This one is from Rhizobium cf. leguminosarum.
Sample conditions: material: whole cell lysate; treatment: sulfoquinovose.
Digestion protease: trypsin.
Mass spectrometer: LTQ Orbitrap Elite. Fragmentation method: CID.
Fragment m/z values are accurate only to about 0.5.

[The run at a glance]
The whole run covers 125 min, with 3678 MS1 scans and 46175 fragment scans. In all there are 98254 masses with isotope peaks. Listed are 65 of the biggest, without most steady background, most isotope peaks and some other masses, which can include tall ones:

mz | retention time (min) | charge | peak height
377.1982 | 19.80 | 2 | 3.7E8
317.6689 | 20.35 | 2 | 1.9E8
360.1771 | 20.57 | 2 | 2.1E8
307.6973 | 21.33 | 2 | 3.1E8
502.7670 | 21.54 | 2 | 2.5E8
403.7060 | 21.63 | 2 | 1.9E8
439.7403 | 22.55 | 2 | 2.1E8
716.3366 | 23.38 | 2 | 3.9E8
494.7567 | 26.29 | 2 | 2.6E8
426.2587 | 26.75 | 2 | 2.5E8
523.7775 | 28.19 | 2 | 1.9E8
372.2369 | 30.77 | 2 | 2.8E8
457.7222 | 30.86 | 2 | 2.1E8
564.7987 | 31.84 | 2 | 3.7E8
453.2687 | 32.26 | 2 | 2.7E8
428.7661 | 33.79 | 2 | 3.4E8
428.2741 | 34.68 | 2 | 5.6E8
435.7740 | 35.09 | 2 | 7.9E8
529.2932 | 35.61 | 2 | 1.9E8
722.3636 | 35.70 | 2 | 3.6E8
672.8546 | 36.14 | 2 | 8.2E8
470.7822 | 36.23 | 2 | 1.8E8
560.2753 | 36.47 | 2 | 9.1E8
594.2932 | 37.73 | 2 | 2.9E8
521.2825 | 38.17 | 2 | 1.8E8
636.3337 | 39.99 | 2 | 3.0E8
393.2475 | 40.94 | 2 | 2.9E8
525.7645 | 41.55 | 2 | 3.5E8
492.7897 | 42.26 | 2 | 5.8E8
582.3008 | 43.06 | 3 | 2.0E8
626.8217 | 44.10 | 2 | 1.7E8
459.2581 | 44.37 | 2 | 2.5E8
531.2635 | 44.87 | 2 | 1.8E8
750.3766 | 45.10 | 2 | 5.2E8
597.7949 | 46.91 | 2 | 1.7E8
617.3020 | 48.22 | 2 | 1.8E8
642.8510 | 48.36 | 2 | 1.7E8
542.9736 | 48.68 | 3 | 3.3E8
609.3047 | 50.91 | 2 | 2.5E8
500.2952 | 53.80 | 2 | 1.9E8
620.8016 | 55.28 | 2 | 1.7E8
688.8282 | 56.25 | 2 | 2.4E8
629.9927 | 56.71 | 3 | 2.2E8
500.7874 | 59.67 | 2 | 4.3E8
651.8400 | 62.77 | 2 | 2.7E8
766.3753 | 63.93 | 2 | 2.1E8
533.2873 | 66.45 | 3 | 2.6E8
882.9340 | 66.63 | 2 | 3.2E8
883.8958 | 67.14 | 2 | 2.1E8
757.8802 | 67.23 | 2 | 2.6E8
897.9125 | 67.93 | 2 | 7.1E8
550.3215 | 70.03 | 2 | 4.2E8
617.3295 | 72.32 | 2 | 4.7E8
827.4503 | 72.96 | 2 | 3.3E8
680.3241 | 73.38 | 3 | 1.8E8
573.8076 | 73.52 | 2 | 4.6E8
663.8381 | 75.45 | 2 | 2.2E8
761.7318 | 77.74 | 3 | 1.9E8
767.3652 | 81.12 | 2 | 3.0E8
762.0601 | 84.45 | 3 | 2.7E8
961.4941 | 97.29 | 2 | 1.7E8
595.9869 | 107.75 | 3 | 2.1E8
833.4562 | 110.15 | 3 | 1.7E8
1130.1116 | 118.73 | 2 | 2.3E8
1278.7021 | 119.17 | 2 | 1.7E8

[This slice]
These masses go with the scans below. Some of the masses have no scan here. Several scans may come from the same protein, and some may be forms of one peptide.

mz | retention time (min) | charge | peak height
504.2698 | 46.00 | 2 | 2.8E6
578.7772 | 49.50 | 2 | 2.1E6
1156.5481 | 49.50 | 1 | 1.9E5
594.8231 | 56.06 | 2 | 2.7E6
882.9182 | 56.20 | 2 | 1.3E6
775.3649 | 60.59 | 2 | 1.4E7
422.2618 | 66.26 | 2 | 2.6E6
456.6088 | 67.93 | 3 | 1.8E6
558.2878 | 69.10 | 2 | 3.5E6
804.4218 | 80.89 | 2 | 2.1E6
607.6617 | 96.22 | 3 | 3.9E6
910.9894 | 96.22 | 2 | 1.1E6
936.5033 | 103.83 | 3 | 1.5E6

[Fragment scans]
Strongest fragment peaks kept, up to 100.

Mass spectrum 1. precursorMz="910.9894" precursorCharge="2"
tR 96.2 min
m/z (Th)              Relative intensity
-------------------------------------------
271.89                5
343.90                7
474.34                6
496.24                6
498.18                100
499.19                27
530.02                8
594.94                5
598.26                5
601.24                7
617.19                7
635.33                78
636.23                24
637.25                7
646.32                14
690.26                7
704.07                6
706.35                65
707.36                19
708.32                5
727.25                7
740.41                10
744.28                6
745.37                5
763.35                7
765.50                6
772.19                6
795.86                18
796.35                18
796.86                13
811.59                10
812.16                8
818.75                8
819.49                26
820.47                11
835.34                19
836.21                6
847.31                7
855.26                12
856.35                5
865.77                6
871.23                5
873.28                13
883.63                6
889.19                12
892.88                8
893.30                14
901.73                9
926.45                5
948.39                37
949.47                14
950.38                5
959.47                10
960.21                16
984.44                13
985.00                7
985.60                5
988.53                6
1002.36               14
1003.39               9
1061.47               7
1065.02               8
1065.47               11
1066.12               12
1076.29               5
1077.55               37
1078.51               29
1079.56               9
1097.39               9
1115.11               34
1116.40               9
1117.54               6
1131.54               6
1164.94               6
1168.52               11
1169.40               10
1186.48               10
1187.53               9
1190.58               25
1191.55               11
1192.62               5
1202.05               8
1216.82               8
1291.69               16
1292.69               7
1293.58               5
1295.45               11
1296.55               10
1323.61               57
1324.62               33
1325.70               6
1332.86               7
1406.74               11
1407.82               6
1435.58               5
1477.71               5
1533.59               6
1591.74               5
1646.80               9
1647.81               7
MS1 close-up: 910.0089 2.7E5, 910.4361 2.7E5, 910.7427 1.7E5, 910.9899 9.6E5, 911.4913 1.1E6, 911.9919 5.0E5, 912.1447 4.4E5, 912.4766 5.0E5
Call: TELADTLEEIAHPLLR (confident, 99%)
Source protein: GHMP kinase (BMW22_37480, A0A1L3ZN87, Rhizobium leguminosarum)
Explained peaks:
498.18,y_4
635.33,y_5
706.35,y_6
819.49,y_7
948.39,y_8
1077.55,y_9
1190.58,y_10
1291.69,y_11
646.32,y_11^2+
1406.74,y_12
1477.71,y_13
795.86,y_14^2+
530.02,b_5
744.28,b_7
873.28,b_8
1002.36,b_9
1186.48,b_11
1323.61,b_12
1533.59,b_14
1646.80,b_15
727.25,b_7-17
855.26,b_8-18
984.44,b_9-18
1097.39,b_10-18
1168.52,b_11-18
901.73,p-18^2+
499.19,y_4 isotope
636.23,y_5 isotope
707.36,y_6 isotope
820.47,y_7 isotope
949.47,y_8 isotope
1003.39,b_9 isotope
1078.51,y_9 isotope
1169.40,b_11-18 isotope
1187.53,b_11 isotope
1191.55,y_10 isotope
1292.69,y_11 isotope
1324.62,b_12 isotope
1407.82,y_12 isotope
1647.81,b_15 isotope

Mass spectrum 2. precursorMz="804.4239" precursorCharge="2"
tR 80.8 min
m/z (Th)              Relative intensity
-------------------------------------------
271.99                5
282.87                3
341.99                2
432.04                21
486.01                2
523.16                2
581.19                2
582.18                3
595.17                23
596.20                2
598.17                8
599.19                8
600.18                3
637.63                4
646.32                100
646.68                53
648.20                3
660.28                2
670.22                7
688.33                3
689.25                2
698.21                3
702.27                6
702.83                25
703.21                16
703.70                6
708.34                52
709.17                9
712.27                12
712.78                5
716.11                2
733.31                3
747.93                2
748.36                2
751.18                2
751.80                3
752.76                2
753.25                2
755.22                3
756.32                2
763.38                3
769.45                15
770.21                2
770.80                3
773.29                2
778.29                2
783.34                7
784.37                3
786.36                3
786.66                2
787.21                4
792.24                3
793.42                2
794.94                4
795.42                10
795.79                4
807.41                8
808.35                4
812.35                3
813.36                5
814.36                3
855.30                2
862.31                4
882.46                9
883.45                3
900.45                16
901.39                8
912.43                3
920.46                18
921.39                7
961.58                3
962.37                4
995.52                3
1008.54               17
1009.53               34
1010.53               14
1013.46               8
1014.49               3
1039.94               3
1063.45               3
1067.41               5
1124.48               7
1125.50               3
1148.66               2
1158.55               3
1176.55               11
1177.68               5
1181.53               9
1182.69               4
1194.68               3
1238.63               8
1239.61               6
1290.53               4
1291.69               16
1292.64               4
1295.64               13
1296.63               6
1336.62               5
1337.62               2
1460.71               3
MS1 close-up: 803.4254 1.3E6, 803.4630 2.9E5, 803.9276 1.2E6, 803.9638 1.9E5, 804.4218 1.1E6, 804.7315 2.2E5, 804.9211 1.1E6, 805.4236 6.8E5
Call: LAGAGGGGFLVLYC(+57.02)PR (confident, 99%)
Source protein: GHMP kinase (BMW22_37480, A0A1L3ZN87, Rhizobium leguminosarum)
Explained peaks:
432.04,y_3
595.17,y_4
708.34,y_5
807.41,y_6
920.46,y_7
1067.41,y_8
1124.48,y_9
1181.53,y_10
1238.63,y_11
1295.64,y_12
712.27,y_14^2+
688.33,b_9
900.45,b_11
1013.46,b_12
1176.55,b_13
1336.62,b_14
523.16,b_8-18
670.22,b_9-18
783.34,b_10-18
882.46,b_11-18
995.52,b_12-18
1158.55,b_13-18
660.28,a_9
795.42,p-18^2+
596.20,y_4 isotope
709.17,y_5 isotope
784.37,b_10-18 isotope
808.35,y_6 isotope
883.45,b_11-18 isotope
901.39,b_11 isotope
921.39,y_7 isotope
1014.49,b_12 isotope
1125.50,y_9 isotope
1177.68,b_13 isotope
1182.69,y_10 isotope
1239.61,y_11 isotope
1296.63,y_12 isotope
1337.62,b_14 isotope

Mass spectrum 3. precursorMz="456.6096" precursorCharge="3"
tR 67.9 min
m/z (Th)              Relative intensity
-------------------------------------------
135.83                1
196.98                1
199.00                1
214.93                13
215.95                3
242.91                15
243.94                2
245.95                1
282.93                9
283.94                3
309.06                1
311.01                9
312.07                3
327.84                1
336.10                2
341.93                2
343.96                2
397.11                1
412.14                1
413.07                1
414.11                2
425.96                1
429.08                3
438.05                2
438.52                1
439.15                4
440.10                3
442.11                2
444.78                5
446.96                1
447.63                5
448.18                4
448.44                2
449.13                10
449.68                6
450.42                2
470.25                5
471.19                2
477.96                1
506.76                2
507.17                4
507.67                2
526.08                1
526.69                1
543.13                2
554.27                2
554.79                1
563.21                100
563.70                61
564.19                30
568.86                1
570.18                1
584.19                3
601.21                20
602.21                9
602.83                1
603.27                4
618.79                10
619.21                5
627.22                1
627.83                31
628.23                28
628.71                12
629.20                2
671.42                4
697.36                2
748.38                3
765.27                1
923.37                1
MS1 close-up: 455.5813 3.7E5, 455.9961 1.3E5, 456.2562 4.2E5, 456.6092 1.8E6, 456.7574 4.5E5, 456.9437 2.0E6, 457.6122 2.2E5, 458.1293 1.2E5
Call: LEIDILKEPIGK (confident, 99%)
Source protein: GHMP kinase (BMW22_37480, A0A1L3ZN87, Rhizobium leguminosarum)
Explained peaks:
543.13,y_5
671.42,y_6
449.13,y_8^2+
506.76,y_9^2+
563.21,y_10^2+
627.83,y_11^2+
242.91,b_2
584.19,b_5
618.79,y_11-18^2+

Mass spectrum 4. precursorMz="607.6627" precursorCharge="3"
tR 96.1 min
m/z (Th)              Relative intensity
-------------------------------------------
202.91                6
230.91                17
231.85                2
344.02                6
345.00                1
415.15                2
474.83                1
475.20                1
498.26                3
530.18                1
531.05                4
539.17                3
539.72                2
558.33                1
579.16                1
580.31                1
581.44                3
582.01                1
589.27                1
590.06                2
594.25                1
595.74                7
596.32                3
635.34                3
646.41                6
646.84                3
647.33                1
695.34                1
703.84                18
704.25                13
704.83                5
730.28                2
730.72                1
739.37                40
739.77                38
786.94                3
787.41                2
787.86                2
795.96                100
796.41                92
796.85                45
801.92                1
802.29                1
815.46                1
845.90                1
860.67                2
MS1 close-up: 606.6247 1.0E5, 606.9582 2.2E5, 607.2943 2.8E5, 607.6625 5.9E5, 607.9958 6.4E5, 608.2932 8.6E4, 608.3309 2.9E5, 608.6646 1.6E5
The same neutral mass as scan 1, in a different charge state and at about the same time. Recurring here: that scan's y_4, y_5, y_11^2+ and y_14^2+.
Call: TELADTLEEIAHPLLR (confident, 99%)
Source protein: GHMP kinase (BMW22_37480, A0A1L3ZN87, Rhizobium leguminosarum)
Explained peaks:
498.26,y_4
635.34,y_5
539.17,y_9^2+
595.74,y_10^2+
646.41,y_11^2+
703.84,y_12^2+
739.37,y_13^2+
795.96,y_14^2+
860.67,y_15^2+
230.91,b_2
344.02,b_3
730.28,y_13-18^2+
786.94,y_14-18^2+
202.91,a_2

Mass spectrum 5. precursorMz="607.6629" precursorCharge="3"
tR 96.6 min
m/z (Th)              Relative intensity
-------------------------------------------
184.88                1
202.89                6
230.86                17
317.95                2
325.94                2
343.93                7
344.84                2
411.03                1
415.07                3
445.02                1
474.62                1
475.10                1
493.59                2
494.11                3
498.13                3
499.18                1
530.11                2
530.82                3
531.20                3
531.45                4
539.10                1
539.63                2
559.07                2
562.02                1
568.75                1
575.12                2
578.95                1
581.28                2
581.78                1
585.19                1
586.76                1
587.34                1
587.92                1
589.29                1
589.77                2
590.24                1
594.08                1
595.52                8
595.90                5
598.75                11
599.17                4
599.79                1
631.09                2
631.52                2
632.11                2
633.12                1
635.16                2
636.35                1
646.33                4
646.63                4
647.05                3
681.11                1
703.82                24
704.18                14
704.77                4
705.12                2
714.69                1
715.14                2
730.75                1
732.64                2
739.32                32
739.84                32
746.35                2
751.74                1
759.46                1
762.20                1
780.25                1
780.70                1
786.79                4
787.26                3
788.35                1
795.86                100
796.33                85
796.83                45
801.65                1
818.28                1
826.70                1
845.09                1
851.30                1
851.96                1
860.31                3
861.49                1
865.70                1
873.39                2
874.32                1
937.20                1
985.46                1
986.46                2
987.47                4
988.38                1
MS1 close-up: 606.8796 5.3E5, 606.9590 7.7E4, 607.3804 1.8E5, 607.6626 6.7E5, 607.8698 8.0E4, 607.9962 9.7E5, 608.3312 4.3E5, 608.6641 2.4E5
Same precursor as scan 4. Recurring here: scan 4's b_3, y_4, y_10^2+, y_11^2+, y_12^2+, y_13^2+, y_14^2+ and y_15^2+.
Call: TELADTLEEIAHPLLR (confident, 99%)
Source protein: GHMP kinase (BMW22_37480, A0A1L3ZN87, Rhizobium leguminosarum)
Explained peaks:
498.13,y_4
595.52,y_10^2+
646.33,y_11^2+
703.82,y_12^2+
739.32,y_13^2+
795.86,y_14^2+
860.31,y_15^2+
230.86,b_2
343.93,b_3
415.07,b_4
530.11,b_5
786.79,y_14-18^2+
202.89,a_2
499.18,y_4 isotope

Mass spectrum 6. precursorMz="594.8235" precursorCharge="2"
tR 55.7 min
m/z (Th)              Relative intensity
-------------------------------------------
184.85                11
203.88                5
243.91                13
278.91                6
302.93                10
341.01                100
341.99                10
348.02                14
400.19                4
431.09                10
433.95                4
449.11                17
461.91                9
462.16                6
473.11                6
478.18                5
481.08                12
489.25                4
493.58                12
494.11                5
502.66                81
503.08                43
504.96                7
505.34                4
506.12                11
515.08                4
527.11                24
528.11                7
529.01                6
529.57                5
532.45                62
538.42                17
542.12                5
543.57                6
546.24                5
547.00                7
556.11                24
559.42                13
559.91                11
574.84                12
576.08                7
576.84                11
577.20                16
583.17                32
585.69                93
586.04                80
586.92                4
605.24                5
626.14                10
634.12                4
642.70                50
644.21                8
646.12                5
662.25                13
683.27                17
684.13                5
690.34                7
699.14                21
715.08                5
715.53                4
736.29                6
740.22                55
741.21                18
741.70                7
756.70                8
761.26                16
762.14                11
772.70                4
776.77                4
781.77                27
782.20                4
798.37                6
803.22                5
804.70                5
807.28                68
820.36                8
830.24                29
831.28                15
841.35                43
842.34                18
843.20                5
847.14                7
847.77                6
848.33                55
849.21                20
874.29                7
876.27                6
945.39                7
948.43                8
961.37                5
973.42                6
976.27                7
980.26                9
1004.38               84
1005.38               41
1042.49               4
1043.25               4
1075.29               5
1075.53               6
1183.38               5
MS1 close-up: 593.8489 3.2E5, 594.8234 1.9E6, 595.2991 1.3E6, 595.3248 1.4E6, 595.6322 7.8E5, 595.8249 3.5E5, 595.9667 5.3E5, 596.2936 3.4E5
Call: LAYTGGVWPPK (confident, 99%)
Source protein: Cytochrome c oxidase subunit 3 (HLI17_27880, A0A7Y2R9W7, Rhizobium laguerreae)
Explained peaks:
243.91,y_2
341.01,y_3
527.11,y_4
626.14,y_5
683.27,y_6
740.22,y_7
841.35,y_8
1004.38,y_9
502.66,y_9^2+
1075.53,y_10
538.42,y_10^2+
348.02,b_3
449.11,b_4
506.12,b_5
662.25,b_7
848.33,b_8
945.39,b_9
1042.49,b_10
431.09,b_4-18
644.21,b_7-18
830.24,b_8-18
478.18,a_5
820.36,a_8
585.69,p-18^2+
528.11,y_4 isotope
684.13,y_6 isotope
741.21,y_7 isotope
831.28,b_8-18 isotope
842.34,y_8 isotope
849.21,b_8 isotope
1005.38,y_9 isotope

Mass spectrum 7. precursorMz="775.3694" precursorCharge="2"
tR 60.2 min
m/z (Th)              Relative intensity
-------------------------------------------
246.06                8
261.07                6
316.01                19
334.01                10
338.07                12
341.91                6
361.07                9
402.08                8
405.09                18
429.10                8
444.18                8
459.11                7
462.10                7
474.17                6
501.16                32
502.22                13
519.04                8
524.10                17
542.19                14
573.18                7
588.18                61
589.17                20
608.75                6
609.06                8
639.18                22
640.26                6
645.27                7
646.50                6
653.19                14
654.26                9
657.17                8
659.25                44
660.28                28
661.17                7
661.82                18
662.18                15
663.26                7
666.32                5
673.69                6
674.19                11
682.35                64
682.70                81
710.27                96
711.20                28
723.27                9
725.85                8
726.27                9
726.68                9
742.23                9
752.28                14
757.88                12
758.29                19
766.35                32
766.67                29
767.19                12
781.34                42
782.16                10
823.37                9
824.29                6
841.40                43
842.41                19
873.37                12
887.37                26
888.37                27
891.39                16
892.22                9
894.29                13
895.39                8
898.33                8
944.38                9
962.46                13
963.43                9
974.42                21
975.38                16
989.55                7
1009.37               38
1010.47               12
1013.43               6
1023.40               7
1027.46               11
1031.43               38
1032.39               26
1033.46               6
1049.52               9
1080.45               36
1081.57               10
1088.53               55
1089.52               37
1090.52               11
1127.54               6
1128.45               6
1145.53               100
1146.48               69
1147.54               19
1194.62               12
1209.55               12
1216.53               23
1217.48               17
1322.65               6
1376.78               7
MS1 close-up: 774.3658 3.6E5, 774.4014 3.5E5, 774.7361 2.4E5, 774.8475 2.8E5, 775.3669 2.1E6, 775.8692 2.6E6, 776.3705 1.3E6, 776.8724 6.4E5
Call: VSFAGGGSDIASYYR (confident, 99%)
Source protein: GHMP kinase (BMW22_37480, A0A1L3ZN87, Rhizobium leguminosarum)
Explained peaks:
338.07,y_2
501.16,y_3
588.18,y_4
659.25,y_5
887.37,y_7
974.42,y_8
1031.43,y_9
1088.53,y_10
1145.53,y_11
573.18,y_11^2+
1216.53,y_12
608.75,y_12^2+
682.70,y_13^2+
725.85,y_14^2+
334.01,b_3
405.09,b_4
462.10,b_5
663.26,b_8
891.39,b_10
962.46,b_11
1049.52,b_12
1013.43,y_9-18
1127.54,y_11-18
1128.45,y_11-17
645.27,b_8-18
873.37,b_10-18
944.38,b_11-18
766.35,p-18^2+
502.22,y_3 isotope
589.17,y_4 isotope
892.22,b_10 isotope
963.43,b_11 isotope
975.38,y_8 isotope
1032.39,y_9 isotope
1089.52,y_10 isotope
1146.48,y_11 isotope
1217.48,y_12 isotope

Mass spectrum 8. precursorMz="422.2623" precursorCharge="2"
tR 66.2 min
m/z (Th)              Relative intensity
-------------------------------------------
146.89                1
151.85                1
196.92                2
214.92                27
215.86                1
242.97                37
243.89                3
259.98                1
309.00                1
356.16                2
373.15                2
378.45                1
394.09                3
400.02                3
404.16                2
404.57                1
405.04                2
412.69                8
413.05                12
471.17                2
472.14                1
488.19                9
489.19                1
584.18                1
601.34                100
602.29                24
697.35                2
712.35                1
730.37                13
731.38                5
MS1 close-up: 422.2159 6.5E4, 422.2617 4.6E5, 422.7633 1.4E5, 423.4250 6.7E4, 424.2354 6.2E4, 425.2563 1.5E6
Call: LEIDILK (confident, 99%)
Source protein: GHMP kinase (BMW22_37480, A0A1L3ZN87, Rhizobium leguminosarum)
Explained peaks:
373.15,y_3
488.19,y_4
601.34,y_5
730.37,y_6
242.97,b_2
697.35,b_6
214.92,a_2
413.05,p-18^2+
489.19,y_4 isotope
602.29,y_5 isotope
731.38,y_6 isotope

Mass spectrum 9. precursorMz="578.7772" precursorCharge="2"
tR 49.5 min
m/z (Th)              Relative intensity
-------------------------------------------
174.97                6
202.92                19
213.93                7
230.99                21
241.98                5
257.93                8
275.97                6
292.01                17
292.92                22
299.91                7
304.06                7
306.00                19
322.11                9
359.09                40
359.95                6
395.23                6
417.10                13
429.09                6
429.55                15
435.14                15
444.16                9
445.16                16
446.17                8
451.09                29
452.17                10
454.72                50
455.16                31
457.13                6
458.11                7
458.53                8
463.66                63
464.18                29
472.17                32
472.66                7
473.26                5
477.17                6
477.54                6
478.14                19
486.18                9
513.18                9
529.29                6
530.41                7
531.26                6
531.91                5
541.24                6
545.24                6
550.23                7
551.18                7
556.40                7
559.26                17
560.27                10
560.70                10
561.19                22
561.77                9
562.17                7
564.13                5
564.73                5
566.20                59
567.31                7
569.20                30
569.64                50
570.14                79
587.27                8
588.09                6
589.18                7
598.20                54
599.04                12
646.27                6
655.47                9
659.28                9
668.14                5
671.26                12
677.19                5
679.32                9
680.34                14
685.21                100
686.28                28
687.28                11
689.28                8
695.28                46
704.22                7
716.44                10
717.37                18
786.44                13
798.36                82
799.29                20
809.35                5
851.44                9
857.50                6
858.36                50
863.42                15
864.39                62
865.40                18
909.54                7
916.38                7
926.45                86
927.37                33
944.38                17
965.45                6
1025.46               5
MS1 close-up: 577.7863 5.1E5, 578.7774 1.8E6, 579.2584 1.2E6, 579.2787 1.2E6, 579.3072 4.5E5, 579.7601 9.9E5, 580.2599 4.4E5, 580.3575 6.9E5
Call: MVQLSYEMR (confident, 99%)
Source protein: GHMP kinase (BMW22_37480, A0A1L3ZN87, Rhizobium leguminosarum)
Explained peaks:
174.97,y_1
306.00,y_2
435.14,y_3
598.20,y_4
685.21,y_5
798.36,y_6
926.45,y_7
463.66,y_7^2+
1025.46,y_8
513.18,y_8^2+
230.99,b_2
359.09,b_3
472.17,b_4
559.26,b_5
851.44,b_7
417.10,y_3-18
668.14,y_5-17
541.24,b_5-18
704.22,b_6-18
444.16,a_4
569.64,p-18^2+
359.95,b_3 isotope
599.04,y_4 isotope
686.28,y_5 isotope
799.29,y_6 isotope
927.37,y_7 isotope

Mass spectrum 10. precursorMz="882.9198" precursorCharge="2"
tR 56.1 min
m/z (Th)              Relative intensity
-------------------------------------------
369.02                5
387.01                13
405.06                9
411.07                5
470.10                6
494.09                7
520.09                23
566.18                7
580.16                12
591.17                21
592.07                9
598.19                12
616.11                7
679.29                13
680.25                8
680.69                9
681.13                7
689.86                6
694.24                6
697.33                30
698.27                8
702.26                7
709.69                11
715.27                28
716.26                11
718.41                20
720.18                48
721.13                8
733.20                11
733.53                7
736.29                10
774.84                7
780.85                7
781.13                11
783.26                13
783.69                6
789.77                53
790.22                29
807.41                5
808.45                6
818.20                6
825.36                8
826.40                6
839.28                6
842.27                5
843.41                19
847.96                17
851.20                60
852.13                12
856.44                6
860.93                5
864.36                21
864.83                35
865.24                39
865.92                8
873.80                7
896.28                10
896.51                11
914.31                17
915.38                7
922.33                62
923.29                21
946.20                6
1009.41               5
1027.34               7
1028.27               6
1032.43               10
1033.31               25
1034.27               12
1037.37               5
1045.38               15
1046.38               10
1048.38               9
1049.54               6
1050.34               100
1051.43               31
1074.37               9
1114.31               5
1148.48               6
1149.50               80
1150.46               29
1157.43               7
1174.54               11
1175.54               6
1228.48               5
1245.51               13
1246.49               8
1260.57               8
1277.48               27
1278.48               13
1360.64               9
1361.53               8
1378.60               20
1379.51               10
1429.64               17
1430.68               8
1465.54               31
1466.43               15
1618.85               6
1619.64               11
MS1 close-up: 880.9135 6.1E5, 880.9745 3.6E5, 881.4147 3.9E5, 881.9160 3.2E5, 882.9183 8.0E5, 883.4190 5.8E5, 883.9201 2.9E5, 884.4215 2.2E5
Call: SVLSTQVQAMEADEEK (confident, 99%)
Source protein: GHMP kinase (BMW22_37480, A0A1L3ZN87, Rhizobium leguminosarum)
Explained peaks:
405.06,y_3
520.09,y_4
591.17,y_5
720.18,y_6
851.20,y_7
922.33,y_8
1050.34,y_9
1149.50,y_10
1277.48,y_11
1378.60,y_12
689.86,y_12^2+
1465.54,y_13
733.20,y_13^2+
789.77,y_14^2+
839.28,y_15^2+
616.11,b_6
715.27,b_7
843.41,b_8
914.31,b_9
1045.38,b_10
1174.54,b_11
1245.51,b_12
1360.64,b_13
702.26,y_6-18
1033.31,y_9-17
470.10,b_5-18
598.19,b_6-18
697.33,b_7-18
825.36,b_8-18
1027.34,b_10-18
1157.43,b_11-17
1228.48,b_12-17
387.01,b_4 or y_3-18
873.80,p-18^2+
592.07,y_5 isotope
716.26,b_7 isotope
721.13,y_6 isotope
852.13,y_7 isotope
915.38,b_9 isotope
923.29,y_8 isotope
1028.27,b_10-18 isotope
1034.27,y_9-17 isotope
1046.38,b_10 isotope
1051.43,y_9 isotope
1150.46,y_10 isotope
1175.54,b_11 isotope
1246.49,b_12 isotope
1278.48,y_11 isotope
1379.51,y_12 isotope
1466.43,y_13 isotope

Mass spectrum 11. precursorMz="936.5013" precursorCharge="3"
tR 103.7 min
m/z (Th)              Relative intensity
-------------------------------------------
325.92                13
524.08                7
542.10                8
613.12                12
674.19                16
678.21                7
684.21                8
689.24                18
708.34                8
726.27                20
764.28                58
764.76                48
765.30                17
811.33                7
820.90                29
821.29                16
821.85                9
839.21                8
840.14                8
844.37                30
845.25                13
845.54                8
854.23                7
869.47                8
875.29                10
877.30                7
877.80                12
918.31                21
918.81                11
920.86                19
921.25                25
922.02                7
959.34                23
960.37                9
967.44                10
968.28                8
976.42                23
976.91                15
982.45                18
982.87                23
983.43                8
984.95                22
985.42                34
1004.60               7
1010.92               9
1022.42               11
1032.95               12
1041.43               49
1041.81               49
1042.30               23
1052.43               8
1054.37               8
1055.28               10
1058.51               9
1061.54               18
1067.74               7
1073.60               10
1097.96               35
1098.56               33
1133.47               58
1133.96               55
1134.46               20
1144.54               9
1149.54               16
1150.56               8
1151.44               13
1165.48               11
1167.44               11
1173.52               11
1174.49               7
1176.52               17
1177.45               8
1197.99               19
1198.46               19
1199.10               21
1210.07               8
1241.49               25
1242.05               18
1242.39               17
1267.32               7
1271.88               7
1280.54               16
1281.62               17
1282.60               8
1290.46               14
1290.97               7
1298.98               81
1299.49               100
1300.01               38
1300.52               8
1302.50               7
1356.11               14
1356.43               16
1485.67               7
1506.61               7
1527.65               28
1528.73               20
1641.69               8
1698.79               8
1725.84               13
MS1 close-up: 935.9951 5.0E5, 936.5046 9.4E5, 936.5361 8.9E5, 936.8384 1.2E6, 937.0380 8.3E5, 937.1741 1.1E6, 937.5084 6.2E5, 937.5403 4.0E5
Call: unassigned

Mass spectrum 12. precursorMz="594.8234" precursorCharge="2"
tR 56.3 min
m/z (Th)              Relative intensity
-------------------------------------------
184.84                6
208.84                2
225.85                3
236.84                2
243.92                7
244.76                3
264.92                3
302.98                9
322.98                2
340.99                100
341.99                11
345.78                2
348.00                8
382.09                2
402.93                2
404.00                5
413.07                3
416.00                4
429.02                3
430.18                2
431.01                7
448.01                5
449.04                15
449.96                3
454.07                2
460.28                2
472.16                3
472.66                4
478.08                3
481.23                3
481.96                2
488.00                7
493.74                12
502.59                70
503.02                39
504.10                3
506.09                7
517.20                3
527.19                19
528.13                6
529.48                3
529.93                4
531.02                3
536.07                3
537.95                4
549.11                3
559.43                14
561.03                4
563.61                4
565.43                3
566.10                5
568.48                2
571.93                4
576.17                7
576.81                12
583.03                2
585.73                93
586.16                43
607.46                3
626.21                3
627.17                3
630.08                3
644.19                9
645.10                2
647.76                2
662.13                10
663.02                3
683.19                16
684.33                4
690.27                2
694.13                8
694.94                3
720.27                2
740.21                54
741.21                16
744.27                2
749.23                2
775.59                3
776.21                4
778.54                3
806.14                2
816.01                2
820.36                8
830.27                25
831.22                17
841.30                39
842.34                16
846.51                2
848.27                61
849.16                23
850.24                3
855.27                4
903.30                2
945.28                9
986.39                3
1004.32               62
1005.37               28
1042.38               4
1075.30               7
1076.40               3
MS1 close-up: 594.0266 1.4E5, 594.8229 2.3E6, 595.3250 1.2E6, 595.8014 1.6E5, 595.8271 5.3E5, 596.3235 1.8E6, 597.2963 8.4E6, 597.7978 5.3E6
Same precursor as scan 6. The peaks in common include scan 6's y_4, y_5, y_6, y_7, y_8, y_9, y_9^2+ and y_10.
Call: LAYTGGVWPPK (confident, 99%)
Source protein: Cytochrome c oxidase subunit 3 (HLI17_27880, A0A7Y2R9W7, Rhizobium laguerreae)
Explained peaks:
243.92,y_2
340.99,y_3
527.19,y_4
626.21,y_5
683.19,y_6
740.21,y_7
841.30,y_8
1004.32,y_9
502.59,y_9^2+
1075.30,y_10
348.00,b_3
449.04,b_4
506.09,b_5
662.13,b_7
848.27,b_8
945.28,b_9
1042.38,b_10
986.39,y_9-18
493.74,y_9-18^2+
431.01,b_4-18
488.00,b_5-18
644.19,b_7-18
830.27,b_8-18
585.73,p-18^2+
449.96,b_4 isotope
528.13,y_4 isotope
645.10,b_7-18 isotope
663.02,b_7 isotope
684.33,y_6 isotope
741.21,y_7 isotope
831.22,b_8-18 isotope
842.34,y_8 isotope
849.16,b_8 isotope
1005.37,y_9 isotope
1076.40,y_10 isotope

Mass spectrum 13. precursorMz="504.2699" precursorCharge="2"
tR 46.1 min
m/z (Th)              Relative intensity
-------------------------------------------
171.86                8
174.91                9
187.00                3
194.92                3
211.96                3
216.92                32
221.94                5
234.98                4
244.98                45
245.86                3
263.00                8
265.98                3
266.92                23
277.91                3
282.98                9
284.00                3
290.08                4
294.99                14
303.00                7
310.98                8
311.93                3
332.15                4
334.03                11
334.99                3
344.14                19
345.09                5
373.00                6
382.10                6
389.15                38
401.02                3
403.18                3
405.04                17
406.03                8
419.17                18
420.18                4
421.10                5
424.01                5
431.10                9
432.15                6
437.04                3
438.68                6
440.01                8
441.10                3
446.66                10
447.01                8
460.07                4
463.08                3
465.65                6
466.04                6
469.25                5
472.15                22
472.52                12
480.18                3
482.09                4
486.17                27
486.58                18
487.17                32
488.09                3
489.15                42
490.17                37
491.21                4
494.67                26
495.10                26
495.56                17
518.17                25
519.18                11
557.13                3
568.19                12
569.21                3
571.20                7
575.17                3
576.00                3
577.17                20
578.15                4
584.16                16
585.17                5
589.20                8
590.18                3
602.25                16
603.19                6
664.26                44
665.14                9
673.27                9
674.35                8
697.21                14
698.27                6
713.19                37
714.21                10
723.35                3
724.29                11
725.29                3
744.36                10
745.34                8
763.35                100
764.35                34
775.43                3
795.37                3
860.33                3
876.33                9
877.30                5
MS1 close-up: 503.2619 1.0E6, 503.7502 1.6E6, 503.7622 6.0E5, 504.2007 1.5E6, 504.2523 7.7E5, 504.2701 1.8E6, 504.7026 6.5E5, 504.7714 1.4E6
Call: MIVSSAPFR (confident, 99%)
Source protein: GHMP kinase (BMW22_37480, A0A1L3ZN87, Rhizobium leguminosarum)
Explained peaks:
174.91,y_1
419.17,y_3
490.17,y_4
577.17,y_5
664.26,y_6
763.35,y_7
876.33,y_8
244.98,b_2
344.14,b_3
431.10,b_4
518.17,b_5
589.20,b_6
571.20,b_6-18
216.92,a_2
403.18,a_4
495.10,p-18^2+
420.18,y_3 isotope
491.21,y_4 isotope
519.18,b_5 isotope
578.15,y_5 isotope
590.18,b_6 isotope
665.14,y_6 isotope
764.35,y_7 isotope
877.30,y_8 isotope

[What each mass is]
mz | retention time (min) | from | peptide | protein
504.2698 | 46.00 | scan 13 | MIVSSAPFR | GHMP kinase (A0A1L3ZN87)
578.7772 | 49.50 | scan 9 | MVQLSYEMR | GHMP kinase (A0A1L3ZN87)
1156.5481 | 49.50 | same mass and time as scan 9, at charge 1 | MVQLSYEMR | GHMP kinase (A0A1L3ZN87)
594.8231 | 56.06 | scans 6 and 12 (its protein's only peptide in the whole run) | LAYTGGVWPPK | Cytochrome c oxidase subunit 3 (A0A7Y2R9W7) (rests on one peptide)
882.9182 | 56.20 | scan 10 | SVLSTQVQAMEADEEK | GHMP kinase (A0A1L3ZN87)
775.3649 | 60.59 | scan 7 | VSFAGGGSDIASYYR | GHMP kinase (A0A1L3ZN87)
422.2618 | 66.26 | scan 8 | LEIDILK | GHMP kinase (A0A1L3ZN87)
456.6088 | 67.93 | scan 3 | LEIDILKEPIGK | GHMP kinase (A0A1L3ZN87)
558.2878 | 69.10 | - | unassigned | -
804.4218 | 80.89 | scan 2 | LAGAGGGGFLVLYC(+57.02)PR | GHMP kinase (A0A1L3ZN87)
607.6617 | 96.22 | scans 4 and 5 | TELADTLEEIAHPLLR | GHMP kinase (A0A1L3ZN87)
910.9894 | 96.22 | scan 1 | TELADTLEEIAHPLLR | GHMP kinase (A0A1L3ZN87)
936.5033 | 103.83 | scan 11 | unassigned | -

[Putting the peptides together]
- Scans 1, 2, 3, 4, 5, 7, 8, 9, 10 and 13: 8 peptides of GHMP kinase (BMW22_37480, A0A1L3ZN87, Rhizobium leguminosarum). These scans cover residues 1-24, 59-74, 134-145, 199-214, 221-229 and 280-295 of its 326 residues.